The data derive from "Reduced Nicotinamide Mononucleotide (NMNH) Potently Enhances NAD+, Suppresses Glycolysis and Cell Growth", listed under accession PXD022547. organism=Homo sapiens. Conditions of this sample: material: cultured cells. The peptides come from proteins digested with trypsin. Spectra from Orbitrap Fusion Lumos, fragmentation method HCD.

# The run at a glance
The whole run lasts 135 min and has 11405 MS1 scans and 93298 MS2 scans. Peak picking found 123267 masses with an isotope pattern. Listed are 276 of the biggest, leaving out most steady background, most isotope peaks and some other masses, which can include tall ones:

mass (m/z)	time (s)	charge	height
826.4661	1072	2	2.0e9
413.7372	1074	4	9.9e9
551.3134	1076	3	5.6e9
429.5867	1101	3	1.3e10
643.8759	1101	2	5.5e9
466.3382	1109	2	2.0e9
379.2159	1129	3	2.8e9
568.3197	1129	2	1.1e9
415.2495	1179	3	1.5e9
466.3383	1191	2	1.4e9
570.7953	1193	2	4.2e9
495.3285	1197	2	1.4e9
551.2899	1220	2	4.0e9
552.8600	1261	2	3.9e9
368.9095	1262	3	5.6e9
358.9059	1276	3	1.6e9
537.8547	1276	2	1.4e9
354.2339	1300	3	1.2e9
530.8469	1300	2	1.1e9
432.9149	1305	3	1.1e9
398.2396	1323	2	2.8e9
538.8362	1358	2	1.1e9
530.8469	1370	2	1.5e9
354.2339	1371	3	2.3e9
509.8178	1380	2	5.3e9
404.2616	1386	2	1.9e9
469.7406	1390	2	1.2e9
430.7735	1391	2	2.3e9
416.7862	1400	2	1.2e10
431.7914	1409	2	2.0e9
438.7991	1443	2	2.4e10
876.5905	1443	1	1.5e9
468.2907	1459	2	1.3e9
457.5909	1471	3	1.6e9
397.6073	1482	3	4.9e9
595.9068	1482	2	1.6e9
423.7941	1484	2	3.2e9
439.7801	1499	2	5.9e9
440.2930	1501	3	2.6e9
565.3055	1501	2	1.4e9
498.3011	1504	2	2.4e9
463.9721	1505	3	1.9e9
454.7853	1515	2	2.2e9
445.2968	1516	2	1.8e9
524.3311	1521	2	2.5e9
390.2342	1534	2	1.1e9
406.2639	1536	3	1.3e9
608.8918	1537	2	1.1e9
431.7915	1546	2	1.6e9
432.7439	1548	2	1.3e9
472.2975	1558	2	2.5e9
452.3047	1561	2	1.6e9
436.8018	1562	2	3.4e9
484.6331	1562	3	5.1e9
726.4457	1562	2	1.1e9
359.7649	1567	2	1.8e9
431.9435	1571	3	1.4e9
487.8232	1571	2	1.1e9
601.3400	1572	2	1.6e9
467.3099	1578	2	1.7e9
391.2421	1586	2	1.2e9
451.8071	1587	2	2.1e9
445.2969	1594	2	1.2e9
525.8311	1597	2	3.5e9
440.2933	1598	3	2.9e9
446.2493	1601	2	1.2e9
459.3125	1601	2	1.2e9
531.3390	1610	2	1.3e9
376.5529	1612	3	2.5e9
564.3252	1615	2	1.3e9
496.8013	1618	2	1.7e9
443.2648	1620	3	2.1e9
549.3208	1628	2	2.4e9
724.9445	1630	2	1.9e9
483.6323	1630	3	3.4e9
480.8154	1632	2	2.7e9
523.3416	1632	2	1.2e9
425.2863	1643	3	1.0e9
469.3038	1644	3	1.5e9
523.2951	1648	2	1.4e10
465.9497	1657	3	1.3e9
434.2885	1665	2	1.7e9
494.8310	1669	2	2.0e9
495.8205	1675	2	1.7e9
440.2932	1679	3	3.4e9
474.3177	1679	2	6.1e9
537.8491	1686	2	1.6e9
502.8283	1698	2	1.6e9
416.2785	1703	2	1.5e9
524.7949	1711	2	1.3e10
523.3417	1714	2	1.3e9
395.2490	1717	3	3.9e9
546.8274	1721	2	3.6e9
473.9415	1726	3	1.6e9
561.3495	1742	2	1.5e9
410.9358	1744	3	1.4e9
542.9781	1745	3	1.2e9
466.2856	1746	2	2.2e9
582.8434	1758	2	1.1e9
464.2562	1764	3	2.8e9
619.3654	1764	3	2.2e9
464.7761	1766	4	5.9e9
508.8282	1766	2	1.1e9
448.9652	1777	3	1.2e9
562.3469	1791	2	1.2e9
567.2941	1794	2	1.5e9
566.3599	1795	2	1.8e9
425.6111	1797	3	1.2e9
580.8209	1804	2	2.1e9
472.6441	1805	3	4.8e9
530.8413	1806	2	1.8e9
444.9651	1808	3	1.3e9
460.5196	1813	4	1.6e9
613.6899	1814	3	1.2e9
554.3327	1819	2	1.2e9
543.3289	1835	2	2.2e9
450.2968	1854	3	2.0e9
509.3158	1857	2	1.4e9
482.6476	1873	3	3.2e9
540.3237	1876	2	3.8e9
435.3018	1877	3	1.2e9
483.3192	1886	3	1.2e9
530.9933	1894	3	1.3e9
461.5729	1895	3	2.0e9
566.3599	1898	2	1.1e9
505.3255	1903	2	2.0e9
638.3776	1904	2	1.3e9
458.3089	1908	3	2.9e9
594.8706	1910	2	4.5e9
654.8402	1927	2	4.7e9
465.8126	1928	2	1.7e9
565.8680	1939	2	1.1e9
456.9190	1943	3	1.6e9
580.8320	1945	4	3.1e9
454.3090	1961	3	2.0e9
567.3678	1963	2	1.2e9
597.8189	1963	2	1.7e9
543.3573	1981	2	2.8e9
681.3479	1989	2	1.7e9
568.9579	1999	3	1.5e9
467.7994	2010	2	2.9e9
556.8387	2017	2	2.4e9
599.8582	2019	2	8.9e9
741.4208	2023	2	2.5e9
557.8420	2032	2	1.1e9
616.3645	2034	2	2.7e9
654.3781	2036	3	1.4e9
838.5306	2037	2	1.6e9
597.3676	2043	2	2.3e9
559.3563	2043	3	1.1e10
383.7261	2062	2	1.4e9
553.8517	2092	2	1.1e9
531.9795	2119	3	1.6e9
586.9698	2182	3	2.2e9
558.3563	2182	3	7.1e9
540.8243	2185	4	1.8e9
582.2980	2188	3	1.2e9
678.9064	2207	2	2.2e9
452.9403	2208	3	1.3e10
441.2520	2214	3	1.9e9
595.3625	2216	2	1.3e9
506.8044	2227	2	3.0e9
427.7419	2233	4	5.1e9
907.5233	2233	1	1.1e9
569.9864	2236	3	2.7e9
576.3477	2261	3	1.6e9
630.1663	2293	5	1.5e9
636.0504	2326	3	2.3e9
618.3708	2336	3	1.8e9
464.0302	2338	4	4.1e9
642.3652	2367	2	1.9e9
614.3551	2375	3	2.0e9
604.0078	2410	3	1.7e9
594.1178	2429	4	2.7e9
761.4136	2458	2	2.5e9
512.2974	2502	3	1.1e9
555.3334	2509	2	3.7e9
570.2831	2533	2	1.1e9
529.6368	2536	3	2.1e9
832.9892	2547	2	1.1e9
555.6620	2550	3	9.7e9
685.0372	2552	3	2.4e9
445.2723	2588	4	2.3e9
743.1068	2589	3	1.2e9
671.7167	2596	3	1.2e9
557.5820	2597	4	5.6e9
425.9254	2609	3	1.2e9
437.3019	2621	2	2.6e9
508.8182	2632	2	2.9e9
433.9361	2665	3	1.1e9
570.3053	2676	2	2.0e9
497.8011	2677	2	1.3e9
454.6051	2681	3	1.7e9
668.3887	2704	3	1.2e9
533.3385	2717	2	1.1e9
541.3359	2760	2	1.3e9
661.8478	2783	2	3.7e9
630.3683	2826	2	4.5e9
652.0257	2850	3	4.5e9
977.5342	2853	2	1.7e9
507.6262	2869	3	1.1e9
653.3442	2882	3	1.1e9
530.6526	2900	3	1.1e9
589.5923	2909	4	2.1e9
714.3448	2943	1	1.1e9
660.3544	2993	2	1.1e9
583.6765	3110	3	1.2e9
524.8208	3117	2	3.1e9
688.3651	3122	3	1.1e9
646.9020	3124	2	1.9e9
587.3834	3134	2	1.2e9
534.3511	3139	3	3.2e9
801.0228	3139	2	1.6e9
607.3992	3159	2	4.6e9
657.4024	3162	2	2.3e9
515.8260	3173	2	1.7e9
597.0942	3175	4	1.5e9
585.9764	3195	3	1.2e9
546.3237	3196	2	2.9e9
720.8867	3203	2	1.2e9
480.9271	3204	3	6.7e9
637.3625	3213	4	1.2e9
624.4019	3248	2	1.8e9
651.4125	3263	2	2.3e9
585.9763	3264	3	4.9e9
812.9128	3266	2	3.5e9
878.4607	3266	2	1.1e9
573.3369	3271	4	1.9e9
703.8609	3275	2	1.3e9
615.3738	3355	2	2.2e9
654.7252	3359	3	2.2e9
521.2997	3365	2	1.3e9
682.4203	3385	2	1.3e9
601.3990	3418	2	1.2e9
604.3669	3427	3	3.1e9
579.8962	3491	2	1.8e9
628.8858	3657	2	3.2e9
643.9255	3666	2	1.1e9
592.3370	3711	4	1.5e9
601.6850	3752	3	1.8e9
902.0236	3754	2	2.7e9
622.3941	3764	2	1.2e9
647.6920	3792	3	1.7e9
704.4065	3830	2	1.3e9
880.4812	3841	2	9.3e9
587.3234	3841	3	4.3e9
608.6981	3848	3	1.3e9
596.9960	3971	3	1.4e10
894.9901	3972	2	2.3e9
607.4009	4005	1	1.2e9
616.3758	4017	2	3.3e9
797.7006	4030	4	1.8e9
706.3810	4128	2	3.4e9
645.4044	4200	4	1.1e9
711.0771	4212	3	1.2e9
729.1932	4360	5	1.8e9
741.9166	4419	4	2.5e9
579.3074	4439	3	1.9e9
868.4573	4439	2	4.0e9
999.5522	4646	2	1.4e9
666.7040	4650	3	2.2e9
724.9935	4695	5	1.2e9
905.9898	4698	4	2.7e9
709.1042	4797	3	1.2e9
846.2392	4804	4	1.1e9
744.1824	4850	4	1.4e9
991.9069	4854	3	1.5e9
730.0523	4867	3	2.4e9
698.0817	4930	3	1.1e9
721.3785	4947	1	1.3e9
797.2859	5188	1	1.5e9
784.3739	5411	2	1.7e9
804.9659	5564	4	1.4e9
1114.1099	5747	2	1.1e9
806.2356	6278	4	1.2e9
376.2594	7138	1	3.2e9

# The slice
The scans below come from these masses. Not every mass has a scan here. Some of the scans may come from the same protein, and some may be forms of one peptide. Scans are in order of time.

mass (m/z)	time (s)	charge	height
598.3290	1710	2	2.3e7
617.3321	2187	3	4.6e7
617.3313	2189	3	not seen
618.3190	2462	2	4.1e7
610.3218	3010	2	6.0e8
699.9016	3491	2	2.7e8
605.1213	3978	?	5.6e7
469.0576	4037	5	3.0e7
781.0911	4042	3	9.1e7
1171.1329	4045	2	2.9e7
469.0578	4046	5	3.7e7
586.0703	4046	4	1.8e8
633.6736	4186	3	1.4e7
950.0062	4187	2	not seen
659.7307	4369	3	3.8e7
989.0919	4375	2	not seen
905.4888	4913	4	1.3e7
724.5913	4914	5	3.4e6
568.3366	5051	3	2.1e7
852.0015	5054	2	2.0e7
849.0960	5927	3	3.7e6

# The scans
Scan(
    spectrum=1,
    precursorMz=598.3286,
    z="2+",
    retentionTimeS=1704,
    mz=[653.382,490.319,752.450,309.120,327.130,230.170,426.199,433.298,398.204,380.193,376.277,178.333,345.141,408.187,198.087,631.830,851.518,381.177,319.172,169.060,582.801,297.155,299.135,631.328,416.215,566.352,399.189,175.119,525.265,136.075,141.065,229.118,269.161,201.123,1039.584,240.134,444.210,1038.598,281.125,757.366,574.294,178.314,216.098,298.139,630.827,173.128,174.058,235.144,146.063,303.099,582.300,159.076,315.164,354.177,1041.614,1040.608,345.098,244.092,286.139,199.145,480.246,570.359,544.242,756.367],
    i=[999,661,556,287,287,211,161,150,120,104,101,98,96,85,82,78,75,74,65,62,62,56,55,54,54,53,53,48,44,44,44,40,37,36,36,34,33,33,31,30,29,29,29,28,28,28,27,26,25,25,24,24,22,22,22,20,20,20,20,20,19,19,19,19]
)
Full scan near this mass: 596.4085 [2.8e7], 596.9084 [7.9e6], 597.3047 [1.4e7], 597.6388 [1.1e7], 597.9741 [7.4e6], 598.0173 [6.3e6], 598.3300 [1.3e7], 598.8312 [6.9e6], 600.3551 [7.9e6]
Explained peaks: 376.277 = y1 | 433.298 = y2 | 490.319 = y3 | 653.382 = y4 | 752.450 = y5 | 851.518 = y6 | 244.092 = b3 | 345.141 = b4 | 444.210 = b5 | 169.060 = b2-H2O | 327.130 = b4-H2O | 426.199 = b5-H2O | 525.265 = b6-H2O | 159.076 = a2 | 216.098 = a3 | 416.215 = a5 | 173.128 = internal-TV-CO | 199.145 = internal-VV | 201.123 = internal-TV | 315.164 = internal-GGTV | 136.075 = immonium Y | 230.170 = whole tag
Likeliest peptide: EGGTVVYGGK[TMT6plex] 99%
Source protein: Alpha-aminoadipic semialdehyde dehydrogenase (ALDH7A1, P49419)

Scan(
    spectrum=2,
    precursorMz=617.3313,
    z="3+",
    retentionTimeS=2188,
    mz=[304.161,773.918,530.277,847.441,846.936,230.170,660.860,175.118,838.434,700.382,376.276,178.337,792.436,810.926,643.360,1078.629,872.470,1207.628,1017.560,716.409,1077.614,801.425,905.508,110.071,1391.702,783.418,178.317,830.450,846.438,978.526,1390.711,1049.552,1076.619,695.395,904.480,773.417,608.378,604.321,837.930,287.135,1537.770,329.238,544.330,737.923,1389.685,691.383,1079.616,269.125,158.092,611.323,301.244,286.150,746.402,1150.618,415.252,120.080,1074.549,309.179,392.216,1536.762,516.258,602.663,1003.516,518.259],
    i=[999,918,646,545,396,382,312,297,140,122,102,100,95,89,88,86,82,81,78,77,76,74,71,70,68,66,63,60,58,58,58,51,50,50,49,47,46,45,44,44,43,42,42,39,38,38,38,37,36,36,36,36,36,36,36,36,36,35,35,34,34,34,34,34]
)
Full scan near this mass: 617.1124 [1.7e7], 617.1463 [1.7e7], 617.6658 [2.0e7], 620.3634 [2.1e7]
Explained peaks: 175.118 = y1 | 304.161 = y2 | 978.526 = y6 | 1049.552 = y7 | 1150.618 = y8 | 1207.628 = y9 | 604.321 = y9++ | 660.860 = y10++ | 415.252 = b3 | 530.277 = b4 | 643.360 = b5 | 700.382 = b6 | 801.425 = b7 | 872.470 = b8 | 1003.516 = b9 | 1074.549 = b10 | 716.409 = b11++ | 773.918 = b12++ | 838.434 = b13++ | 158.092 = y1-NH3 | 286.150 = y2-H2O | 287.135 = y2-NH3 | 830.450 = y5-NH3 | 783.418 = b7-H2O | 611.323 = precursor-H2O+++ | 544.330 = internal-AK[TMT6plex]D | 230.170 = whole tag
Likeliest peptide: [TMT6plex]-GGADIGTAMAK[TMT6plex]DER 99%
Source protein: Alpha-aminoadipic semialdehyde dehydrogenase (ALDH7A1, P49419)

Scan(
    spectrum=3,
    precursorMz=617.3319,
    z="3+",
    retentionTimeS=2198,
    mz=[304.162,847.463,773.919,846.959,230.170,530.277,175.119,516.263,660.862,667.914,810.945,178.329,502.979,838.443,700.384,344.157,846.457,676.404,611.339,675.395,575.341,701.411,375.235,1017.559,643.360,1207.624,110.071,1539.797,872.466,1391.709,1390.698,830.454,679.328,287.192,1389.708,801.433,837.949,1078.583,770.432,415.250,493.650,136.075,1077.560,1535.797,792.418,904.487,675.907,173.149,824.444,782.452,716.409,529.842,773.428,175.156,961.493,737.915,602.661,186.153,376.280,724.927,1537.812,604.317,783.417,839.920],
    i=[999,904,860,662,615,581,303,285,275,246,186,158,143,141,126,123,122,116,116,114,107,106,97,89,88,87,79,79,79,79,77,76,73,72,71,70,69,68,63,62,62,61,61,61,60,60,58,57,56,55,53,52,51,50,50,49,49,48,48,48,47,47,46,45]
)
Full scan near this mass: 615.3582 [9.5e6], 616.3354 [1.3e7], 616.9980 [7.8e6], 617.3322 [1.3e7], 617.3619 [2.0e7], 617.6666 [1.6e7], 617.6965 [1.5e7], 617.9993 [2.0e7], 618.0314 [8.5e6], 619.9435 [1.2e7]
Same precursor as scan 2 and at about the same time. Recurring here: scan 2's b11++, b12++, b13++, y1, y2, y9, y9++ and y10++.
Explained peaks: 175.119 = y1 | 304.162 = y2 | 1207.624 = y9 | 604.317 = y9++ | 660.862 = y10++ | 287.192 = b1 | 415.250 = b3 | 530.277 = b4 | 643.360 = b5 | 700.384 = b6 | 801.433 = b7 | 872.466 = b8 | 716.409 = b11++ | 773.919 = b12++ | 838.443 = b13++ | 830.454 = y5-NH3 | 961.493 = y6-NH3 | 783.417 = b7-H2O | 230.170 = whole tag
Likeliest peptide: [TMT6plex]-GGADIGTAMAK[TMT6plex]DER 99%
Source protein: Alpha-aminoadipic semialdehyde dehydrogenase (ALDH7A1, P49419)

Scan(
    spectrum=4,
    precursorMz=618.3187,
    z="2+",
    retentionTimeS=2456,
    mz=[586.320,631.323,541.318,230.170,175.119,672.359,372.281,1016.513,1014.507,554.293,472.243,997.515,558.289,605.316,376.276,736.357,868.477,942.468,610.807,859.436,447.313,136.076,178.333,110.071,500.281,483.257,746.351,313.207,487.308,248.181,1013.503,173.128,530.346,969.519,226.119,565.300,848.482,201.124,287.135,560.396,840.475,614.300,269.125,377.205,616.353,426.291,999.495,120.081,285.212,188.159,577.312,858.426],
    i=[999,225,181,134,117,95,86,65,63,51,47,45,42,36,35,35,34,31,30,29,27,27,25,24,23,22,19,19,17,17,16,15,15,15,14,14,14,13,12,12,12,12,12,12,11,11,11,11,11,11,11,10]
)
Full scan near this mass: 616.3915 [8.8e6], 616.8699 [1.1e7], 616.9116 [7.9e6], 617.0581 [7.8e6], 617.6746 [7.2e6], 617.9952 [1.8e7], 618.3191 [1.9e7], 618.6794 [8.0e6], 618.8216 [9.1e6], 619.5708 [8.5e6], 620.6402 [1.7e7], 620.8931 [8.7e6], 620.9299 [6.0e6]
Explained peaks: 175.119 = y1 | 500.281 = y4 | 631.323 = y5 | 746.351 = y6 | 859.436 = y7 | 377.205 = b1 | 605.316 = b3 | 736.357 = b4 | 287.135 = y2-NH3 | 483.257 = y4-NH3 | 614.300 = y5-NH3 | 426.291 = b2-CH4SO | 541.318 = b3-CH4SO | 672.359 = b4-CH4SO | 868.477 = b6-CH4SO | 586.320 = precursor-CH4SO++ | 230.170 = whole tag
Likeliest peptide: [TMT6plex]-M[Oxidation]IDMPVER 99%
Source protein: RNA-binding protein with serine-rich domain 1 (RNPS1, Q15287)

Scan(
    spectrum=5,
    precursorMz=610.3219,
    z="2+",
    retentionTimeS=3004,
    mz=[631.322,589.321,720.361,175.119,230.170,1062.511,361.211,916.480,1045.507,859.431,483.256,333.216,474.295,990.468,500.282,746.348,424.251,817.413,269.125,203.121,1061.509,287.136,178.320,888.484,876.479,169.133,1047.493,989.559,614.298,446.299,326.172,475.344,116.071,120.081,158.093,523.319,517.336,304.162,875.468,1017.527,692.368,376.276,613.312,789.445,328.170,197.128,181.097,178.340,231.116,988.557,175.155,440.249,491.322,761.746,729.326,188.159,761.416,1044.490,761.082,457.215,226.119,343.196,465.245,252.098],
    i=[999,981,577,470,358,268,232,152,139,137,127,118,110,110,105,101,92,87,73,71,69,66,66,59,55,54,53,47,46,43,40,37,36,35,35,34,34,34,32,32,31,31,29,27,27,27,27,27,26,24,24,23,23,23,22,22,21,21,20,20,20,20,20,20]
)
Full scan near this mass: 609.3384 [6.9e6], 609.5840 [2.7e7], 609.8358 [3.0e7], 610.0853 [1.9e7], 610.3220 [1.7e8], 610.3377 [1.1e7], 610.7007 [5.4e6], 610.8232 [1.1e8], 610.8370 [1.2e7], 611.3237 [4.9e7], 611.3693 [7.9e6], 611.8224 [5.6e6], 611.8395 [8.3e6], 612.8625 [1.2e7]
Against scan 4, this peptide measures about 15.99 Da lighter. Shared peaks include that scan's y1, y4, y5, y6 and y7. Shifted by that mass: that scan's b1 to 361.211, b3 to 589.321, b4 to 720.361.
Explained peaks: 175.119 = y1 | 304.162 = y2 | 500.282 = y4 | 631.322 = y5 | 746.348 = y6 | 859.431 = y7 | 361.211 = b1 | 474.295 = b2 | 589.321 = b3 | 720.361 = b4 | 817.413 = b5 | 916.480 = b6 | 158.093 = y1-NH3 | 287.136 = y2-NH3 | 483.256 = y4-NH3 | 613.312 = y5-H2O | 614.298 = y5-NH3 | 729.326 = y6-NH3 | 333.216 = a1 | 446.299 = a2 | 692.368 = a4 | 888.484 = a6 | 169.133 = internal-PV-CO | 197.128 = internal-PV | 326.172 = internal-PVE | 328.170 = internal-MPV | 230.170 = whole tag
Likeliest peptide: [TMT6plex]-MIDMPVER 99%
Source protein: RNA-binding protein with serine-rich domain 1 (RNPS1, Q15287)

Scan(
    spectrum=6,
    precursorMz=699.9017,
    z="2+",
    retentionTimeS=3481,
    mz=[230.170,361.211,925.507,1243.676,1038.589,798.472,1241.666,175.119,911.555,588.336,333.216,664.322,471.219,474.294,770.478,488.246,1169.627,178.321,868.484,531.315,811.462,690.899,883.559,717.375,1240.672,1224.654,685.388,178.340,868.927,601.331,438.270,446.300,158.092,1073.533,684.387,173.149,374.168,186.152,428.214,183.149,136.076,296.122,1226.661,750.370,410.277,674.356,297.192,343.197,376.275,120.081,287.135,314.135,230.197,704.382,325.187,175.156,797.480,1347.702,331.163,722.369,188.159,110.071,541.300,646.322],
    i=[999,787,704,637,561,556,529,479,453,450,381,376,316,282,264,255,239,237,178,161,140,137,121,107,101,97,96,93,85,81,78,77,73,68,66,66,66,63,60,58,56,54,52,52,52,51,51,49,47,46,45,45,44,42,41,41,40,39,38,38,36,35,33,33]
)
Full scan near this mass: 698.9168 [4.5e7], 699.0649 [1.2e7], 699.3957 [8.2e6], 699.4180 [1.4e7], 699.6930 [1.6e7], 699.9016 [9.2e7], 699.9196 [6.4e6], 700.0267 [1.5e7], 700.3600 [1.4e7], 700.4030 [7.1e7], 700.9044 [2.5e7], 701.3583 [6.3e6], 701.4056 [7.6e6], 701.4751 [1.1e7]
Explained peaks: 175.119 = y1 | 488.246 = y4 | 601.331 = y5 | 811.462 = y7 | 868.484 = y8 | 925.507 = y9 | 1038.589 = y10 | 361.211 = b1 | 474.294 = b2 | 531.315 = b3 | 588.336 = b4 | 685.388 = b5 | 798.472 = b6 | 911.555 = b7 | 158.092 = y1-NH3 | 287.135 = y2-NH3 | 374.168 = y3-NH3 | 471.219 = y4-NH3 | 333.216 = a1 | 446.300 = a2 | 770.478 = a6 | 883.559 = a7 | 690.899 = precursor-H2O++ | 296.122 = internal-PSE-H2O | 314.135 = internal-PSE | 325.187 = internal-IGGP | 230.170 = whole tag
Likeliest peptide: [TMT6plex]-MIGGPILPSER 99%
Source protein: Alpha-aminoadipic semialdehyde dehydrogenase (ALDH7A1, P49419)

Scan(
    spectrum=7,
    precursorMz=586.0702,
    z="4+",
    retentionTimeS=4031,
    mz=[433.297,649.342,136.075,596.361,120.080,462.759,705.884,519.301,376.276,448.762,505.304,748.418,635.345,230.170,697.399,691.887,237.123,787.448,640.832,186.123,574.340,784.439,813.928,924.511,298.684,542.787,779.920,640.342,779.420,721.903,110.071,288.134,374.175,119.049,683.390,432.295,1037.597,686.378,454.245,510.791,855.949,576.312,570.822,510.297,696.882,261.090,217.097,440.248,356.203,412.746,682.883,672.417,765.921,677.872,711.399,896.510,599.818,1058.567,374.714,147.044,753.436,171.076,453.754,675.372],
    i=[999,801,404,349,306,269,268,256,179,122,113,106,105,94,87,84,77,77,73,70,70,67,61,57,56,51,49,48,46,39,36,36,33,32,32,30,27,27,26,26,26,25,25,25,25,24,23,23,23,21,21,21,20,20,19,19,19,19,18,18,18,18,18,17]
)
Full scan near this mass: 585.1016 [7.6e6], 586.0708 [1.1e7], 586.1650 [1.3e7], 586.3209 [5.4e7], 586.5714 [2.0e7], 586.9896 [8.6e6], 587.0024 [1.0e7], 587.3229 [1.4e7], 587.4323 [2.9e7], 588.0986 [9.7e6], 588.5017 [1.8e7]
Explained peaks: 376.276 = y1 | 433.297 = y2 | 596.361 = y3 | 298.684 = y3++ | 784.439 = y5 | 672.417 = b4 | 787.448 = b5 | 924.511 = b6 | 462.759 = b6++ | 1037.597 = b7 | 519.301 = b7++ | 649.342 = b9++ | 705.884 = b10++ | 779.420 = b11++ | 453.754 = b6-H2O++ | 454.245 = b6-NH3++ | 510.297 = b7-H2O++ | 510.791 = b7-NH3++ | 576.312 = b8-NH3++ | 640.342 = b9-H2O++ | 640.832 = b9-NH3++ | 696.882 = b10-H2O++ | 813.928 = b12-H2O++ | 186.123 = a2 | 896.510 = a6 | 261.090 = internal-ME | 374.175 = internal-IME | 574.340 = internal-TK[TMT6plex]D | 711.399 = internal-TK[TMT6plex]DH | 110.071 = immonium H | 120.080 = immonium F | 136.075 = immonium Y | 230.170 = whole tag | 779.920 = b11++ isotope
Likeliest peptide: NVTK[TMT6plex]DHIMEIFSTYGK[TMT6plex] 99%
Source protein: RNA-binding protein with serine-rich domain 1 (RNPS1, Q15287)

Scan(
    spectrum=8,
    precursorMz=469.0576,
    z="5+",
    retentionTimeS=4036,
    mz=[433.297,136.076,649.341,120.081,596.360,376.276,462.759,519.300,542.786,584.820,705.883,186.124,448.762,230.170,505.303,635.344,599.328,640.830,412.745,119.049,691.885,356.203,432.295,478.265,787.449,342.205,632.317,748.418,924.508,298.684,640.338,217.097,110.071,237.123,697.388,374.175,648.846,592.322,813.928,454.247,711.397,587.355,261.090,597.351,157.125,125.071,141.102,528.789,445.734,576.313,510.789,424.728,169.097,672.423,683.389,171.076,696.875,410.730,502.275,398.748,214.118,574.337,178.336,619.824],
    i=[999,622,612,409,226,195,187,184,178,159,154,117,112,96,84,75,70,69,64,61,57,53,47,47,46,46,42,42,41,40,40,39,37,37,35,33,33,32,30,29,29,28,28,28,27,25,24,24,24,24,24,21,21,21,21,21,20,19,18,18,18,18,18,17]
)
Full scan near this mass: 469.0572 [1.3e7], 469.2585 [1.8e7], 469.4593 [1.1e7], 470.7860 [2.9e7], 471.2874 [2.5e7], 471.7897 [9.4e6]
The same neutral mass as scan 7, at another charge and at about the same time. Recurring here: that scan's b6++, b7++, b9++, b10++, y1, y2, y3 and y3++.
Explained peaks: 376.276 = y1 | 433.297 = y2 | 596.360 = y3 | 298.684 = y3++ | 214.118 = b2 | 672.423 = b4 | 787.449 = b5 | 924.508 = b6 | 462.759 = b6++ | 519.300 = b7++ | 584.820 = b8++ | 649.341 = b9++ | 705.883 = b10++ | 454.247 = b6-NH3++ | 510.789 = b7-NH3++ | 640.338 = b9-H2O++ | 640.830 = b9-NH3++ | 696.875 = b10-H2O++ | 813.928 = b12-H2O++ | 186.124 = a2 | 261.090 = internal-ME | 374.175 = internal-IME | 574.337 = internal-TK[TMT6plex]D | 711.397 = internal-TK[TMT6plex]DH | 110.071 = immonium H | 120.081 = immonium F | 136.076 = immonium Y | 230.170 = whole tag
Likeliest peptide: NVTK[TMT6plex]DHIMEIFSTYGK[TMT6plex] 99%
Source protein: RNA-binding protein with serine-rich domain 1 (RNPS1, Q15287)

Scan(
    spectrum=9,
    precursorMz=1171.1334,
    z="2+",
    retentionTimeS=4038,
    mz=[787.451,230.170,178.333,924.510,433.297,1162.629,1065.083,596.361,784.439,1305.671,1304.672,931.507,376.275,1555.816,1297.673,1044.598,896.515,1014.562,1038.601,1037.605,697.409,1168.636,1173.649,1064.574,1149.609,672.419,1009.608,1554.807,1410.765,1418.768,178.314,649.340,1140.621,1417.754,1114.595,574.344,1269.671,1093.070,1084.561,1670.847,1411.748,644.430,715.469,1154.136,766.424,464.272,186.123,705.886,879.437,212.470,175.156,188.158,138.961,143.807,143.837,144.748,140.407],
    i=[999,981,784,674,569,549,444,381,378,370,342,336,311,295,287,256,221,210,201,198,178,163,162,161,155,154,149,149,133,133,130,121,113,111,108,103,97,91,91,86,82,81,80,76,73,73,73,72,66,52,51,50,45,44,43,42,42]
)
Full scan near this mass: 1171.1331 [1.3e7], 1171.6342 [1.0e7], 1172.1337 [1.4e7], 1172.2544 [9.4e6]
The same neutral mass as scan 7, in a different charge state and at about the same time. Recurring here: that scan's b6, b7, b9++, b10++, y1, y2, y3 and y5.
Explained peaks: 376.275 = y1 | 433.297 = y2 | 596.361 = y3 | 697.409 = y4 | 784.439 = y5 | 931.507 = y6 | 1044.598 = y7 | 1173.649 = y8 | 1304.672 = y9 | 1417.754 = y10 | 1554.807 = y11 | 1064.574 = y14++ | 672.419 = b4 | 787.451 = b5 | 924.510 = b6 | 1037.605 = b7 | 1168.636 = b8 | 1297.673 = b9 | 649.340 = b9++ | 1410.765 = b10 | 705.886 = b10++ | 766.424 = y5-H2O | 186.123 = a2 | 644.430 = a4 | 896.515 = a6 | 1162.629 = precursor-NH3++ | 230.170 = whole tag | 1038.601 = b7 isotope | 1305.671 = y9 isotope | 1418.768 = y10 isotope
Likeliest peptide: NVTK[TMT6plex]DHIMEIFSTYGK[TMT6plex] 99%
Source protein: RNA-binding protein with serine-rich domain 1 (RNPS1, Q15287)

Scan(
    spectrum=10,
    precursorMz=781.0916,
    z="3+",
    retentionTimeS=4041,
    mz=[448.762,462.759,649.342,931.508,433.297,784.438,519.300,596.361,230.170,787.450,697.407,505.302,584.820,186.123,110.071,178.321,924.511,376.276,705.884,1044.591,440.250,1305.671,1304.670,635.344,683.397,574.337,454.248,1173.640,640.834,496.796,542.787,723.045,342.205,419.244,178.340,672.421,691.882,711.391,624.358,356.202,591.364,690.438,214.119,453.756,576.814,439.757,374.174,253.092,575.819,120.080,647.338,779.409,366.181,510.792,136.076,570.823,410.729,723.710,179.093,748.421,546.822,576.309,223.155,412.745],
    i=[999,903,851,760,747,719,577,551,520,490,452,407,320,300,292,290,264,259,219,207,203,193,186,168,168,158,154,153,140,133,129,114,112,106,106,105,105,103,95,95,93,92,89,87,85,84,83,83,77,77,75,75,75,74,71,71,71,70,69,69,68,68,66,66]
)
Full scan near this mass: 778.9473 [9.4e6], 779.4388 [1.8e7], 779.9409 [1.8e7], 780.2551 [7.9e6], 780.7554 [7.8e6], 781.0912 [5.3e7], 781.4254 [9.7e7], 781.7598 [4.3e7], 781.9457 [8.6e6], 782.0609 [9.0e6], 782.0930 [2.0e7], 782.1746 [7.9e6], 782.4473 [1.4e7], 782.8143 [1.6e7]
The same neutral mass as scan 9, at another charge and at about the same time. Shared peaks include that scan's y2, y3, y4, y5, y6, y7, y8 and y9.
Explained peaks: 376.276 = y1 | 433.297 = y2 | 596.361 = y3 | 697.407 = y4 | 784.438 = y5 | 931.508 = y6 | 1044.591 = y7 | 1173.640 = y8 | 1304.670 = y9 | 214.119 = b2 | 672.421 = b4 | 787.450 = b5 | 924.511 = b6 | 462.759 = b6++ | 519.300 = b7++ | 584.820 = b8++ | 649.342 = b9++ | 705.884 = b10++ | 453.756 = b6-H2O++ | 454.248 = b6-NH3++ | 510.792 = b7-NH3++ | 575.819 = b8-H2O++ | 576.309 = b8-NH3++ | 640.834 = b9-NH3++ | 186.123 = a2 | 253.092 = internal-DH | 374.174 = internal-IME | 574.337 = internal-TK[TMT6plex]D | 110.071 = immonium H | 120.080 = immonium F | 136.076 = immonium Y | 230.170 = whole tag | 576.814 = b8-NH3++ isotope | 1305.671 = y9 isotope
Likeliest peptide: NVTK[TMT6plex]DHIMEIFSTYGK[TMT6plex] 99%
Source protein: RNA-binding protein with serine-rich domain 1 (RNPS1, Q15287)

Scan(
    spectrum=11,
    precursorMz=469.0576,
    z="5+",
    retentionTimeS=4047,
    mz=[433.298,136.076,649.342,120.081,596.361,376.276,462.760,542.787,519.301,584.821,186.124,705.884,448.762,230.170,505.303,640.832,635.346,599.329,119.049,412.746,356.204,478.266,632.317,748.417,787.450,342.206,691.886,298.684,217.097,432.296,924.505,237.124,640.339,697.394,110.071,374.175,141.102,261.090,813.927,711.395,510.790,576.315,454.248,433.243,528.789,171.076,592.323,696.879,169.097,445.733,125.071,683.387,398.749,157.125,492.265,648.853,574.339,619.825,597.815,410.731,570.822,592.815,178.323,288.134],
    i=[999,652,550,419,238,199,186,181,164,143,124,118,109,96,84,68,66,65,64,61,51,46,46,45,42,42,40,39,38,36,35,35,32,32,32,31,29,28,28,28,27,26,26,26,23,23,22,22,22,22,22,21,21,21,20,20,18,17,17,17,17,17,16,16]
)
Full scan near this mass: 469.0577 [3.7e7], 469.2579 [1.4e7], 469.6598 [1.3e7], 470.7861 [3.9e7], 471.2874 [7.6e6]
Same precursor as scan 8 and at about the same time. Recurring here: scan 8's b7++, b8++, b9++, b10++, y1, y2, y3 and y3++.
Explained peaks: 376.276 = y1 | 433.298 = y2 | 596.361 = y3 | 298.684 = y3++ | 787.450 = b5 | 924.505 = b6 | 462.760 = b6++ | 519.301 = b7++ | 584.821 = b8++ | 649.342 = b9++ | 705.884 = b10++ | 454.248 = b6-NH3++ | 510.790 = b7-NH3++ | 640.339 = b9-H2O++ | 640.832 = b9-NH3++ | 696.879 = b10-H2O++ | 813.927 = b12-H2O++ | 186.124 = a2 | 261.090 = internal-ME | 374.175 = internal-IME | 574.339 = internal-TK[TMT6plex]D | 711.395 = internal-TK[TMT6plex]DH | 110.071 = immonium H | 120.081 = immonium F | 136.076 = immonium Y | 230.170 = whole tag
Likeliest peptide: NVTK[TMT6plex]DHIMEIFSTYGK[TMT6plex] 99%
Source protein: RNA-binding protein with serine-rich domain 1 (RNPS1, Q15287)

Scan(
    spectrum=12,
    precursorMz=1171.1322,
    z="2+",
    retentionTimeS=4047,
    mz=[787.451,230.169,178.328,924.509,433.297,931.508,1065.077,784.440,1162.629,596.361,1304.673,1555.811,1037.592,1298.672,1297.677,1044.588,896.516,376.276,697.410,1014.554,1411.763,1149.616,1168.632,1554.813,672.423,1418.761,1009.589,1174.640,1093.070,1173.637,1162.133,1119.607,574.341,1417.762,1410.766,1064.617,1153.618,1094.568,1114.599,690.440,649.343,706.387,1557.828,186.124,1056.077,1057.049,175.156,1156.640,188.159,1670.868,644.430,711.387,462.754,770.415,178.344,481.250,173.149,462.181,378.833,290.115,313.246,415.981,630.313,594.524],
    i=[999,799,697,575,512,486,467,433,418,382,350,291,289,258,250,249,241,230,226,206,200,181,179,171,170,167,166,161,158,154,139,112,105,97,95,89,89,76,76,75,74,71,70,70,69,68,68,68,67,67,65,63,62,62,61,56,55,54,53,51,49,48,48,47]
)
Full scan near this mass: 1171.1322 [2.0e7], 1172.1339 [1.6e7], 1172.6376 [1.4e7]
The same neutral mass as scan 8, at another charge and at about the same time. Recurring here: scan 8's b4, b5, b6, b9++, y1, y2 and y3.
Explained peaks: 376.276 = y1 | 433.297 = y2 | 596.361 = y3 | 697.410 = y4 | 784.440 = y5 | 931.508 = y6 | 1044.588 = y7 | 1173.637 = y8 | 1304.673 = y9 | 1417.762 = y10 | 1554.813 = y11 | 672.423 = b4 | 787.451 = b5 | 924.509 = b6 | 1037.592 = b7 | 1168.632 = b8 | 1297.677 = b9 | 649.343 = b9++ | 1410.766 = b10 | 1557.828 = b11 | 186.124 = a2 | 644.430 = a4 | 896.516 = a6 | 1162.133 = precursor-H2O++ | 1162.629 = precursor-NH3++ | 574.341 = internal-TK[TMT6plex]D | 230.169 = whole tag | 1174.640 = y8 isotope | 1298.672 = b9 isotope | 1418.761 = y10 isotope | 1555.811 = y11 isotope
Likeliest peptide: NVTK[TMT6plex]DHIMEIFSTYGK[TMT6plex] 99%
Source protein: RNA-binding protein with serine-rich domain 1 (RNPS1, Q15287)

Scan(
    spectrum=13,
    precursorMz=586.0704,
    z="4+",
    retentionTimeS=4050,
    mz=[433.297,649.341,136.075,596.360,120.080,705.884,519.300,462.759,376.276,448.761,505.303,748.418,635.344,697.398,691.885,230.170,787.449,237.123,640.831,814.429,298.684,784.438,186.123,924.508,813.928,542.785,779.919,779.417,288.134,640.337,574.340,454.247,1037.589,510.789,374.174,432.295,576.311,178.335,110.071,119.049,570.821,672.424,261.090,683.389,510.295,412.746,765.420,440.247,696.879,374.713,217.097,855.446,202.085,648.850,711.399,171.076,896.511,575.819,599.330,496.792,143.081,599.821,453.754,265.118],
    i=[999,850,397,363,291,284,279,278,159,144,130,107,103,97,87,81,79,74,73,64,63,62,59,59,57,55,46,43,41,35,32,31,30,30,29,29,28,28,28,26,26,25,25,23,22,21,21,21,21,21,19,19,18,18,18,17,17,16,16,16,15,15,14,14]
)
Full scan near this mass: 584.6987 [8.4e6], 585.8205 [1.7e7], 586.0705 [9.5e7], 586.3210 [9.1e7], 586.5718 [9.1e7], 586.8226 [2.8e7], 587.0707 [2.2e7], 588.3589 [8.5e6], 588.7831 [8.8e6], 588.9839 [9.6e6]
Same neutral mass as scan 9, in a different charge state and at about the same time. Shared peaks include that scan's b6, b7, b9++, b10++, y1, y2, y3 and y5.
Explained peaks: 376.276 = y1 | 433.297 = y2 | 596.360 = y3 | 298.684 = y3++ | 784.438 = y5 | 672.424 = b4 | 787.449 = b5 | 924.508 = b6 | 462.759 = b6++ | 1037.589 = b7 | 519.300 = b7++ | 649.341 = b9++ | 705.884 = b10++ | 779.417 = b11++ | 453.754 = b6-H2O++ | 454.247 = b6-NH3++ | 510.295 = b7-H2O++ | 510.789 = b7-NH3++ | 575.819 = b8-H2O++ | 576.311 = b8-NH3++ | 640.337 = b9-H2O++ | 640.831 = b9-NH3++ | 696.879 = b10-H2O++ | 813.928 = b12-H2O++ | 186.123 = a2 | 896.511 = a6 | 237.123 = internal-TY-CO | 261.090 = internal-ME | 265.118 = internal-TY | 374.174 = internal-IME | 574.340 = internal-TK[TMT6plex]D | 711.399 = internal-TK[TMT6plex]DH | 110.071 = immonium H | 120.080 = immonium F | 136.075 = immonium Y | 230.170 = whole tag | 779.919 = b11++ isotope | 814.429 = b12-H2O++ isotope
Likeliest peptide: NVTK[TMT6plex]DHIMEIFSTYGK[TMT6plex] 99%
Source protein: RNA-binding protein with serine-rich domain 1 (RNPS1, Q15287)

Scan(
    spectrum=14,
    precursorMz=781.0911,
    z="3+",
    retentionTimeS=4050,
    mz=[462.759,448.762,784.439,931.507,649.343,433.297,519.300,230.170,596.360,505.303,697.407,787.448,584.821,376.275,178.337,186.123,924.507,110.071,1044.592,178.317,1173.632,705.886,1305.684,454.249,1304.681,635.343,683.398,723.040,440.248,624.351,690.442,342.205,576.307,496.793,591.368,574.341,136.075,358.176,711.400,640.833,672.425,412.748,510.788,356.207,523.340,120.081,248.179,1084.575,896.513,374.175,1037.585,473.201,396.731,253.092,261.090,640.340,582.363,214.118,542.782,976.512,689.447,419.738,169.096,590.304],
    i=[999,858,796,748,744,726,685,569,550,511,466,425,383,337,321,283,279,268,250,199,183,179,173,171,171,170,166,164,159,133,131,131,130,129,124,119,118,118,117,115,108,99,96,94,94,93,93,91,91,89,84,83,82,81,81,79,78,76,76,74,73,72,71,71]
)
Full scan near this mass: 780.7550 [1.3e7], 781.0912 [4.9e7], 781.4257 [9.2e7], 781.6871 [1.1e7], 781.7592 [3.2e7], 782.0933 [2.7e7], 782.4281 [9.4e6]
Same neutral mass as scan 8, in a different charge state and at about the same time. Recurring here: scan 8's b6++, b7++, b8++, b9++, b10++, y1, y2 and y3.
Explained peaks: 376.275 = y1 | 433.297 = y2 | 596.360 = y3 | 697.407 = y4 | 784.439 = y5 | 931.507 = y6 | 1044.592 = y7 | 1173.632 = y8 | 1304.681 = y9 | 214.118 = b2 | 672.425 = b4 | 787.448 = b5 | 924.507 = b6 | 462.759 = b6++ | 1037.585 = b7 | 519.300 = b7++ | 584.821 = b8++ | 649.343 = b9++ | 705.886 = b10++ | 454.249 = b6-NH3++ | 510.788 = b7-NH3++ | 576.307 = b8-NH3++ | 640.340 = b9-H2O++ | 640.833 = b9-NH3++ | 186.123 = a2 | 896.513 = a6 | 253.092 = internal-DH | 261.090 = internal-ME | 374.175 = internal-IME | 574.341 = internal-TK[TMT6plex]D | 711.400 = internal-TK[TMT6plex]DH | 110.071 = immonium H | 120.081 = immonium F | 136.075 = immonium Y | 230.170 = whole tag | 1305.684 = y9 isotope
Likeliest peptide: NVTK[TMT6plex]DHIMEIFSTYGK[TMT6plex] 99%
Source protein: RNA-binding protein with serine-rich domain 1 (RNPS1, Q15287)

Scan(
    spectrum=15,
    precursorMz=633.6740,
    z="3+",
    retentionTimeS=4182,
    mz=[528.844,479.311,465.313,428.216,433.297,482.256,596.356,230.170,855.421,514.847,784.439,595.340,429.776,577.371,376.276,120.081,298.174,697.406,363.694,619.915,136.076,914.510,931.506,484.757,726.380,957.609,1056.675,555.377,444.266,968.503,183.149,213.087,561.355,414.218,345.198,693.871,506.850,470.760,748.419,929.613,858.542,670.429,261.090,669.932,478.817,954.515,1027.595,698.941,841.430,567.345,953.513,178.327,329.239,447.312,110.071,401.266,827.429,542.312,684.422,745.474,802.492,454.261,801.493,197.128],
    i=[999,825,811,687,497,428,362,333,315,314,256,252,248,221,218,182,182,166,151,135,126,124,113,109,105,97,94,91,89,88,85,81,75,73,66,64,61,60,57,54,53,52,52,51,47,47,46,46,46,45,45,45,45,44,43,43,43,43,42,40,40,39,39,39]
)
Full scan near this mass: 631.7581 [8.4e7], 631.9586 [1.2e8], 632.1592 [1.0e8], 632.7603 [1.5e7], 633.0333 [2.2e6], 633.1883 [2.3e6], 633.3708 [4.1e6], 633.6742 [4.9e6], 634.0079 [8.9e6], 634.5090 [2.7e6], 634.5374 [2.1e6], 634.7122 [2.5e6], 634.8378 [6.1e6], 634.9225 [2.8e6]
Against scan 12, this peptide measures about 442.25 Da lighter. Recurring here: scan 12's y1, y2, y3, y4, y5 and y6. Shifted by that mass: scan 12's b5 to 345.198 (b1 here), b6 to 482.256 (b2 here), b7 to 595.340 (b3 here), b8 to 726.380 (b4 here), b9 to 855.421 (b5 here).
Explained peaks: 376.276 = y1 | 433.297 = y2 | 596.356 = y3 | 697.406 = y4 | 784.439 = y5 | 931.506 = y6 | 345.198 = b1 | 482.256 = b2 | 595.340 = b3 | 298.174 = b3++ | 726.380 = b4 | 363.694 = b4++ | 855.421 = b5 | 428.216 = b5++ | 968.503 = b6 | 484.757 = b6++ | 454.261 = a2 | 567.345 = a3 | 827.429 = a5 | 261.090 = internal-ME | 110.071 = immonium H | 120.081 = immonium F | 136.076 = immonium Y | 230.170 = whole tag
Likeliest peptide: [TMT6plex]-DHIMEIFSTYGK[TMT6plex] 99%
Source protein: RNA-binding protein with serine-rich domain 1 (RNPS1, Q15287)

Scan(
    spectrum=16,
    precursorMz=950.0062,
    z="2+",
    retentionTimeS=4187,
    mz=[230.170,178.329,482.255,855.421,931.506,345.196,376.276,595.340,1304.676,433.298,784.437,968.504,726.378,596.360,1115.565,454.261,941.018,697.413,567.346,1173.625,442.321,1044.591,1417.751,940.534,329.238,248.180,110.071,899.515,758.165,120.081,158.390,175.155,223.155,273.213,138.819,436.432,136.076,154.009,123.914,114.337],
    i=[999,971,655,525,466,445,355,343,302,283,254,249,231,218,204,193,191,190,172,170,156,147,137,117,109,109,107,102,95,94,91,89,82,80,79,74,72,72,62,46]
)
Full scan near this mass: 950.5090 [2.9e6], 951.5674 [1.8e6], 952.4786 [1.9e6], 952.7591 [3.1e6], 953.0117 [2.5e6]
The same neutral mass as scan 15, in a different charge state and at about the same time. The peaks in common include scan 15's b5, b6, y1, y2, y3, y4, y5 and y6.
Explained peaks: 376.276 = y1 | 433.298 = y2 | 596.360 = y3 | 697.413 = y4 | 784.437 = y5 | 931.506 = y6 | 1044.591 = y7 | 1173.625 = y8 | 1304.676 = y9 | 1417.751 = y10 | 345.196 = b1 | 482.255 = b2 | 595.340 = b3 | 726.378 = b4 | 855.421 = b5 | 968.504 = b6 | 1115.565 = b7 | 454.261 = a2 | 567.346 = a3 | 110.071 = immonium H | 120.081 = immonium F | 136.076 = immonium Y | 230.170 = whole tag
Likeliest peptide: [TMT6plex]-DHIMEIFSTYGK[TMT6plex] 99%
Source protein: RNA-binding protein with serine-rich domain 1 (RNPS1, Q15287)

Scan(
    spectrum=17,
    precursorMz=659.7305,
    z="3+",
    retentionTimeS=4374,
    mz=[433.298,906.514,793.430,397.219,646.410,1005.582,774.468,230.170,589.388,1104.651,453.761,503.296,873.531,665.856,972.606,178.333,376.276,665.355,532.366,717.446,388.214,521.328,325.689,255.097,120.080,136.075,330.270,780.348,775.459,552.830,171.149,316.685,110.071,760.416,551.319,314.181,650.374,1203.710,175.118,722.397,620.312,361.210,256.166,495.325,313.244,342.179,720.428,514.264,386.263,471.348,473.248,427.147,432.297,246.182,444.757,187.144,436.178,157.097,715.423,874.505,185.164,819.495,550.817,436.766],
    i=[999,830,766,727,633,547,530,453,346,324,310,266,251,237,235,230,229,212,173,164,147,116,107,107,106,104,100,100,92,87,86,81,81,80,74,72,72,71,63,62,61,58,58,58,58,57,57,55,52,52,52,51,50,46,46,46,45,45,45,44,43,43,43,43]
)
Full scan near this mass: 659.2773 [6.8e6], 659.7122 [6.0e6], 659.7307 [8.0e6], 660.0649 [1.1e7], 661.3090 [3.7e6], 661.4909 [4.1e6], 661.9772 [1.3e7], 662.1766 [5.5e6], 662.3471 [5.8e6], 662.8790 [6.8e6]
Explained peaks: 376.276 = y1 | 433.298 = y2 | 532.366 = y3 | 589.388 = y4 | 646.410 = y5 | 717.446 = y6 | 774.468 = y7 | 873.531 = y8 | 972.606 = y9 | 793.430 = b4 | 397.219 = b4++ | 906.514 = b5 | 453.761 = b5++ | 1005.582 = b6 | 503.296 = b6++ | 1104.651 = b7 | 552.830 = b7++ | 1203.710 = b8 | 255.097 = b2-H2O | 388.214 = b4-H2O++ | 444.757 = b5-H2O++ | 157.097 = internal-VG | 256.166 = internal-VVG | 471.348 = internal-K[TMT6plex]L | 521.328 = internal-YK[TMT6plex] | 650.374 = internal-EYK[TMT6plex] | 136.075 = immonium Y | 230.170 = whole tag
Likeliest peptide: [Acetyl]-TEYK[TMT6plex]LVVVGAGGVGK[TMT6plex] 99%
Source protein: GTPase NRas (NRAS, P01111) (or a close relative)

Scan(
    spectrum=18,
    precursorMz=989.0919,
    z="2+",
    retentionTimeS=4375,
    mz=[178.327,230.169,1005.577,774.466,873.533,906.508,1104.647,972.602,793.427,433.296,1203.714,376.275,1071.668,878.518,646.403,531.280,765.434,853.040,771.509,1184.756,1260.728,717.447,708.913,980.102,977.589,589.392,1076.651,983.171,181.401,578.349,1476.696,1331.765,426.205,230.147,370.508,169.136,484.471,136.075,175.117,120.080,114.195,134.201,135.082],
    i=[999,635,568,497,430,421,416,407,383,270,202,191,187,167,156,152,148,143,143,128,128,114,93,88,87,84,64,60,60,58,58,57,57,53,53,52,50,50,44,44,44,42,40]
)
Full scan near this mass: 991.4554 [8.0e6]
Same neutral mass as scan 17, at another charge and at about the same time. Shared peaks include scan 17's b8, y1, y2, y5, y6, y7, y8 and y9.
Explained peaks: 376.275 = y1 | 433.296 = y2 | 646.403 = y5 | 717.447 = y6 | 774.466 = y7 | 873.533 = y8 | 972.602 = y9 | 1071.668 = y10 | 1184.756 = y11 | 771.509 = y12++ | 853.040 = y13++ | 793.427 = b4 | 906.508 = b5 | 1005.577 = b6 | 1104.647 = b7 | 1203.714 = b8 | 1260.728 = b9 | 1331.765 = b10 | 765.434 = a4 | 878.518 = a5 | 977.589 = a6 | 1076.651 = a7 | 136.075 = immonium Y | 230.169 = whole tag
Likeliest peptide: [Acetyl]-TEYK[TMT6plex]LVVVGAGGVGK[TMT6plex] 99%
Source protein: GTPase NRas (NRAS, P01111) (or a close relative)

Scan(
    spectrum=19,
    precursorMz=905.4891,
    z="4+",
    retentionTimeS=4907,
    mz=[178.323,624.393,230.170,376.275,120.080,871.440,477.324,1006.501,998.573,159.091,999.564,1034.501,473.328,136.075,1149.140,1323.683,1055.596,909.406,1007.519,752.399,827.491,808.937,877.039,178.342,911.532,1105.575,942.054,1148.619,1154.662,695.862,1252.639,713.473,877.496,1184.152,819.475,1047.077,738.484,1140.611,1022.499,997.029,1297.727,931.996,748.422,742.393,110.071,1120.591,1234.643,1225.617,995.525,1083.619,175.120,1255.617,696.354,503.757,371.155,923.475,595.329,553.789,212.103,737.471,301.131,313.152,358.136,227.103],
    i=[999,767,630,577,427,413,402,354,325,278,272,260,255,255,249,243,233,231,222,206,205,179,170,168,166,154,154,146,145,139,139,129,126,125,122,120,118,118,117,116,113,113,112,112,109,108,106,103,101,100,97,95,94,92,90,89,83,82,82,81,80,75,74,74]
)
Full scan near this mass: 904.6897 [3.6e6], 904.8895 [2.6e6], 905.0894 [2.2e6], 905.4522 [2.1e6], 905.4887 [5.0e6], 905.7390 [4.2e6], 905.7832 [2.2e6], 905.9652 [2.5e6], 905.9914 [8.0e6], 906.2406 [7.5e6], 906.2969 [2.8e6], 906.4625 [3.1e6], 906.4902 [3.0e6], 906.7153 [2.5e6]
Explained peaks: 376.275 = y1 | 477.324 = y2 | 624.393 = y3 | 737.471 = y4 | 911.532 = y6 | 998.573 = y7 | 827.491 = y11++ | 877.039 = y12++ | 1055.596 = y15++ | 1148.619 = y16++ | 1184.152 = y17++ | 748.422 = b4 | 1006.501 = b6 | 503.757 = b6++ | 1105.575 = b7 | 1252.639 = b8 | 1323.683 = b9 | 1047.077 = y15-NH3++ | 1234.643 = b8-H2O | 301.131 = internal-WN | 358.136 = internal-NNE | 120.080 = immonium F | 159.091 = immonium W | 230.170 = whole tag
Likeliest peptide: FK[TMT6plex]NEEEVFAWNNEVK[TMT6plex]QGLSSSIFTK[TMT6plex] 99%
Source protein: Alpha-aminoadipic semialdehyde dehydrogenase (ALDH7A1, P49419)

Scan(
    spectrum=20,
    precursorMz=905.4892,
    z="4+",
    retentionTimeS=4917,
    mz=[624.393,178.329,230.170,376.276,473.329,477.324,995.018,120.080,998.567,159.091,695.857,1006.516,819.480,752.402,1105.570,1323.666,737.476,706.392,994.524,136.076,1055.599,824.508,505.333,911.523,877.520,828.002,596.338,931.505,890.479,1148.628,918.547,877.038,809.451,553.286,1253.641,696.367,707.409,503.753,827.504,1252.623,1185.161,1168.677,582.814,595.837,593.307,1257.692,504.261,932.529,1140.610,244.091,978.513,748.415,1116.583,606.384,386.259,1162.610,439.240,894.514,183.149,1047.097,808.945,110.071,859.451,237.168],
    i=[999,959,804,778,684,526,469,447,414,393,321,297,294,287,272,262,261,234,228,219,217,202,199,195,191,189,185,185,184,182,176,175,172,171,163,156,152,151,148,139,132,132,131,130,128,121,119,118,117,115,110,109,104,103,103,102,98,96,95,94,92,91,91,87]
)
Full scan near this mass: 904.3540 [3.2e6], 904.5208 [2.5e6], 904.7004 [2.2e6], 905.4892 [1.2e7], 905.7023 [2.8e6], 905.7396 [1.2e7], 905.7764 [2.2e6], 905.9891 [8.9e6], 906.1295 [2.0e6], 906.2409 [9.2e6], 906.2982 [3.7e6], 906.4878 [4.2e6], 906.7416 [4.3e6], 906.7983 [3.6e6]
The same precursor as scan 19 and at about the same time. Recurring here: that scan's y3, y4, y6, y7, y11++, y12++, y15++ and y16++.
Explained peaks: 376.276 = y1 | 477.324 = y2 | 624.393 = y3 | 737.476 = y4 | 824.508 = y5 | 911.523 = y6 | 998.567 = y7 | 1168.677 = y9 | 827.504 = y11++ | 877.038 = y12++ | 1055.599 = y15++ | 1148.628 = y16++ | 1257.692 = y18++ | 505.333 = b2 | 748.415 = b4 | 439.240 = b5++ | 1006.516 = b6 | 503.753 = b6++ | 1105.570 = b7 | 553.286 = b7++ | 1252.623 = b8 | 1323.666 = b9 | 606.384 = y3-H2O | 894.514 = y6-NH3 | 1047.097 = y15-NH3++ | 859.451 = b5-H2O | 978.513 = a6 | 244.091 = internal-NE | 504.261 = internal-VFAW | 120.080 = immonium F | 159.091 = immonium W | 230.170 = whole tag | 828.002 = y11++ isotope
Likeliest peptide: FK[TMT6plex]NEEEVFAWNNEVK[TMT6plex]QGLSSSIFTK[TMT6plex] 99%
Source protein: Alpha-aminoadipic semialdehyde dehydrogenase (ALDH7A1, P49419)

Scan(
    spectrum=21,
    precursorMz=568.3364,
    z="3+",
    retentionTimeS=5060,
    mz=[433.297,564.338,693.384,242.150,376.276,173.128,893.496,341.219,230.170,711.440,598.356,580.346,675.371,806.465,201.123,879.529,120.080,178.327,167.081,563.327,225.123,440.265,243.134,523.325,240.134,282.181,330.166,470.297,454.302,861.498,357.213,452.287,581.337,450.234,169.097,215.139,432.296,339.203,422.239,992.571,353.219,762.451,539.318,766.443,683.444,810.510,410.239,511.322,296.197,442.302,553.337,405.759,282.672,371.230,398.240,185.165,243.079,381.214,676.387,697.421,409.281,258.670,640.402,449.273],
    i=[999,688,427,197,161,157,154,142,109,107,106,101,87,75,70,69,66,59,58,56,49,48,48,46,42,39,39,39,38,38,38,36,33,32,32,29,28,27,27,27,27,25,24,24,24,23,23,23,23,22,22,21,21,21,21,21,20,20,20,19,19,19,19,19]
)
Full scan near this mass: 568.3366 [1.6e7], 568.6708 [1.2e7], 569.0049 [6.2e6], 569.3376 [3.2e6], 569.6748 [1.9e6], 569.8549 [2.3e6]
Explained peaks: 376.276 = y1 | 433.297 = y2 | 564.338 = y3 | 282.672 = y3++ | 693.384 = y4 | 806.465 = y5 | 893.496 = y6 | 992.571 = y7 | 242.150 = b2 | 341.219 = b3 | 454.302 = b4 | 511.322 = b5 | 598.356 = b6 | 711.440 = b7 | 810.510 = b8 | 675.371 = y4-H2O | 225.123 = b2-NH3 | 580.346 = b6-H2O | 879.529 = b9-H2O | 683.444 = a7 | 173.128 = internal-SL-CO | 201.123 = internal-SL | 215.139 = internal-LE-CO | 243.134 = internal-LE | 330.166 = internal-SLE | 357.213 = internal-VLGS | 371.230 = internal-LGSL | 398.240 = internal-QVLG | 230.170 = whole tag
Likeliest peptide: IQVLGSLVSLEMGK[TMT6plex] 99%
Source protein: Alpha-aminoadipic semialdehyde dehydrogenase (ALDH7A1, P49419)

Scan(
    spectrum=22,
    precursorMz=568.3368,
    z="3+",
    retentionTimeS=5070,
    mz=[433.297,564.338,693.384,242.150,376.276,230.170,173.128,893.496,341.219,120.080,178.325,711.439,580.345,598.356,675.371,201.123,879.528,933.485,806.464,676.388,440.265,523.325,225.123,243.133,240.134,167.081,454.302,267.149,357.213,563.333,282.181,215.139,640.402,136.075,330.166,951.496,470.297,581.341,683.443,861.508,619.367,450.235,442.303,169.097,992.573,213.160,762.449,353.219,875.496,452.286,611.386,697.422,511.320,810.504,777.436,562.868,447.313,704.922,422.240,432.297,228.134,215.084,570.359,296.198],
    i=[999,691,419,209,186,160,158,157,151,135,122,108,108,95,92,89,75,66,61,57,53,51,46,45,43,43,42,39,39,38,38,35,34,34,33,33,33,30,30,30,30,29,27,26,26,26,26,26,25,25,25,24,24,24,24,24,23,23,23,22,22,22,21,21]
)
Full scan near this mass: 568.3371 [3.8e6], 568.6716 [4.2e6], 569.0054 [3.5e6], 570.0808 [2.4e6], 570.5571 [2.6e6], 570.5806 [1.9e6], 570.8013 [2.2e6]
The same precursor as scan 21 and at about the same time. The peaks in common include that scan's b8, y1, y2, y3, y4, y5, y6 and y7.
Explained peaks: 376.276 = y1 | 433.297 = y2 | 564.338 = y3 | 693.384 = y4 | 806.464 = y5 | 893.496 = y6 | 992.573 = y7 | 242.150 = b2 | 341.219 = b3 | 454.302 = b4 | 511.320 = b5 | 598.356 = b6 | 711.439 = b7 | 810.504 = b8 | 675.371 = y4-H2O | 225.123 = b2-NH3 | 580.345 = b6-H2O | 879.528 = b9-H2O | 570.359 = a6 | 683.443 = a7 | 173.128 = internal-SL-CO | 201.123 = internal-SL | 213.160 = internal-VL | 215.139 = internal-LE-CO | 228.134 = internal-QV | 243.133 = internal-LE | 330.166 = internal-SLE | 357.213 = internal-VLGS | 230.170 = whole tag
Likeliest peptide: IQVLGSLVSLEMGK[TMT6plex] 99%
Source protein: Alpha-aminoadipic semialdehyde dehydrogenase (ALDH7A1, P49419)

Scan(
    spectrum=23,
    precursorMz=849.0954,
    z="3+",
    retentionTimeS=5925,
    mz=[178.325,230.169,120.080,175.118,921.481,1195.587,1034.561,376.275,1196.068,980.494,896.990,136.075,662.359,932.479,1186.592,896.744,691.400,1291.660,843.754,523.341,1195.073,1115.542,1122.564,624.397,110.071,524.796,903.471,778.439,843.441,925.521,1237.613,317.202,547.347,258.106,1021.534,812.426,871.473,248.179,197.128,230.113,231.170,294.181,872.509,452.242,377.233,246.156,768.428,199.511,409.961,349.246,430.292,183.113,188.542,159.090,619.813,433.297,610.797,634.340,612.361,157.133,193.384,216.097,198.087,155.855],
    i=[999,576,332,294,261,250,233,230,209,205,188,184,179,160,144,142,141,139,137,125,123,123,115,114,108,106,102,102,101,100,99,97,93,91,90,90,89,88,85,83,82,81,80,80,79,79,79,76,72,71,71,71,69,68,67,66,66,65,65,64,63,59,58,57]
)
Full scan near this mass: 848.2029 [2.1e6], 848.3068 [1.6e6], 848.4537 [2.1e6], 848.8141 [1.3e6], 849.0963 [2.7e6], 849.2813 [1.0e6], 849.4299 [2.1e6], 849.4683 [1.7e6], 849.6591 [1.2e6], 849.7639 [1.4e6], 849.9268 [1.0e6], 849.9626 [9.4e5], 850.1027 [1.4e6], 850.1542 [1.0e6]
Explained peaks: 175.118 = y1 | 524.796 = y8++ | 317.202 = b1 | 430.292 = b2 | 691.400 = b4 | 778.439 = b5 | 980.494 = b7 | 1237.613 = b9 | 932.479 = y7-NH3 | 1291.660 = y10-NH3 | 120.080 = immonium F | 136.075 = immonium Y | 230.169 = whole tag | 231.170 = whole tag isotope
Likeliest peptide: [TMT6plex]-SIFNSAMQEMEVYVENIRR 90%
Source protein: MYND-type zinc finger-containing chromatin reader ZMYND8 (ZMYND8, Q9ULU4)

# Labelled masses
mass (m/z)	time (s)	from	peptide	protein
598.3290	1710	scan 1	EGGTVVYGGK[TMT6plex]	ALDH7A1
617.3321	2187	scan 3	[TMT6plex]-GGADIGTAMAK[TMT6plex]DER	ALDH7A1
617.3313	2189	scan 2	[TMT6plex]-GGADIGTAMAK[TMT6plex]DER	ALDH7A1
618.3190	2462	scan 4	[TMT6plex]-M[Oxidation]IDMPVER	RNPS1
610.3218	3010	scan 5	[TMT6plex]-MIDMPVER	RNPS1
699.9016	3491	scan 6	[TMT6plex]-MIGGPILPSER	ALDH7A1
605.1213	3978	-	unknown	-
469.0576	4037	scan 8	NVTK[TMT6plex]DHIMEIFSTYGK[TMT6plex]	RNPS1
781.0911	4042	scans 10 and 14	NVTK[TMT6plex]DHIMEIFSTYGK[TMT6plex]	RNPS1
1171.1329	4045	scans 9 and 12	NVTK[TMT6plex]DHIMEIFSTYGK[TMT6plex]	RNPS1
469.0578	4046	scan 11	NVTK[TMT6plex]DHIMEIFSTYGK[TMT6plex]	RNPS1
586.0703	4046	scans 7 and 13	NVTK[TMT6plex]DHIMEIFSTYGK[TMT6plex]	RNPS1
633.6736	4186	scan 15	[TMT6plex]-DHIMEIFSTYGK[TMT6plex]	RNPS1
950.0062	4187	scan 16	[TMT6plex]-DHIMEIFSTYGK[TMT6plex]	RNPS1
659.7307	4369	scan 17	[Acetyl]-TEYK[TMT6plex]LVVVGAGGVGK[TMT6plex]	NRAS (or a close relative)
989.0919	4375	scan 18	[Acetyl]-TEYK[TMT6plex]LVVVGAGGVGK[TMT6plex]	NRAS (or a close relative)
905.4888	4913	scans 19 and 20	FK[TMT6plex]NEEEVFAWNNEVK[TMT6plex]QGLSSSIFTK[TMT6plex]	ALDH7A1
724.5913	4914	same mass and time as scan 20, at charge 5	FK[TMT6plex]NEEEVFAWNNEVK[TMT6plex]QGLSSSIFTK[TMT6plex]	ALDH7A1
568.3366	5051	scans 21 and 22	IQVLGSLVSLEMGK[TMT6plex]	ALDH7A1
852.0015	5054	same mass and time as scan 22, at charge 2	IQVLGSLVSLEMGK[TMT6plex]	ALDH7A1
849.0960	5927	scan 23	[TMT6plex]-SIFNSAMQEMEVYVENIRR	ZMYND8

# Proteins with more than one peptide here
- Scans 1, 2, 3, 6, 19, 20, 21 and 22: 5 peptides of Alpha-aminoadipic semialdehyde dehydrogenase (ALDH7A1, P49419). These scans cover residues 125-138, 163-173, 253-266, 391-400 and 438-462 of its 539 residues.
- Scans 4, 5, 7, 8, 9, 10, 11, 12, 13, 14, 15 and 16: 3 peptides of RNA-binding protein with serine-rich domain 1 (RNPS1, Q15287). These scans cover residues 171-186 and 189-196 of its 305 residues.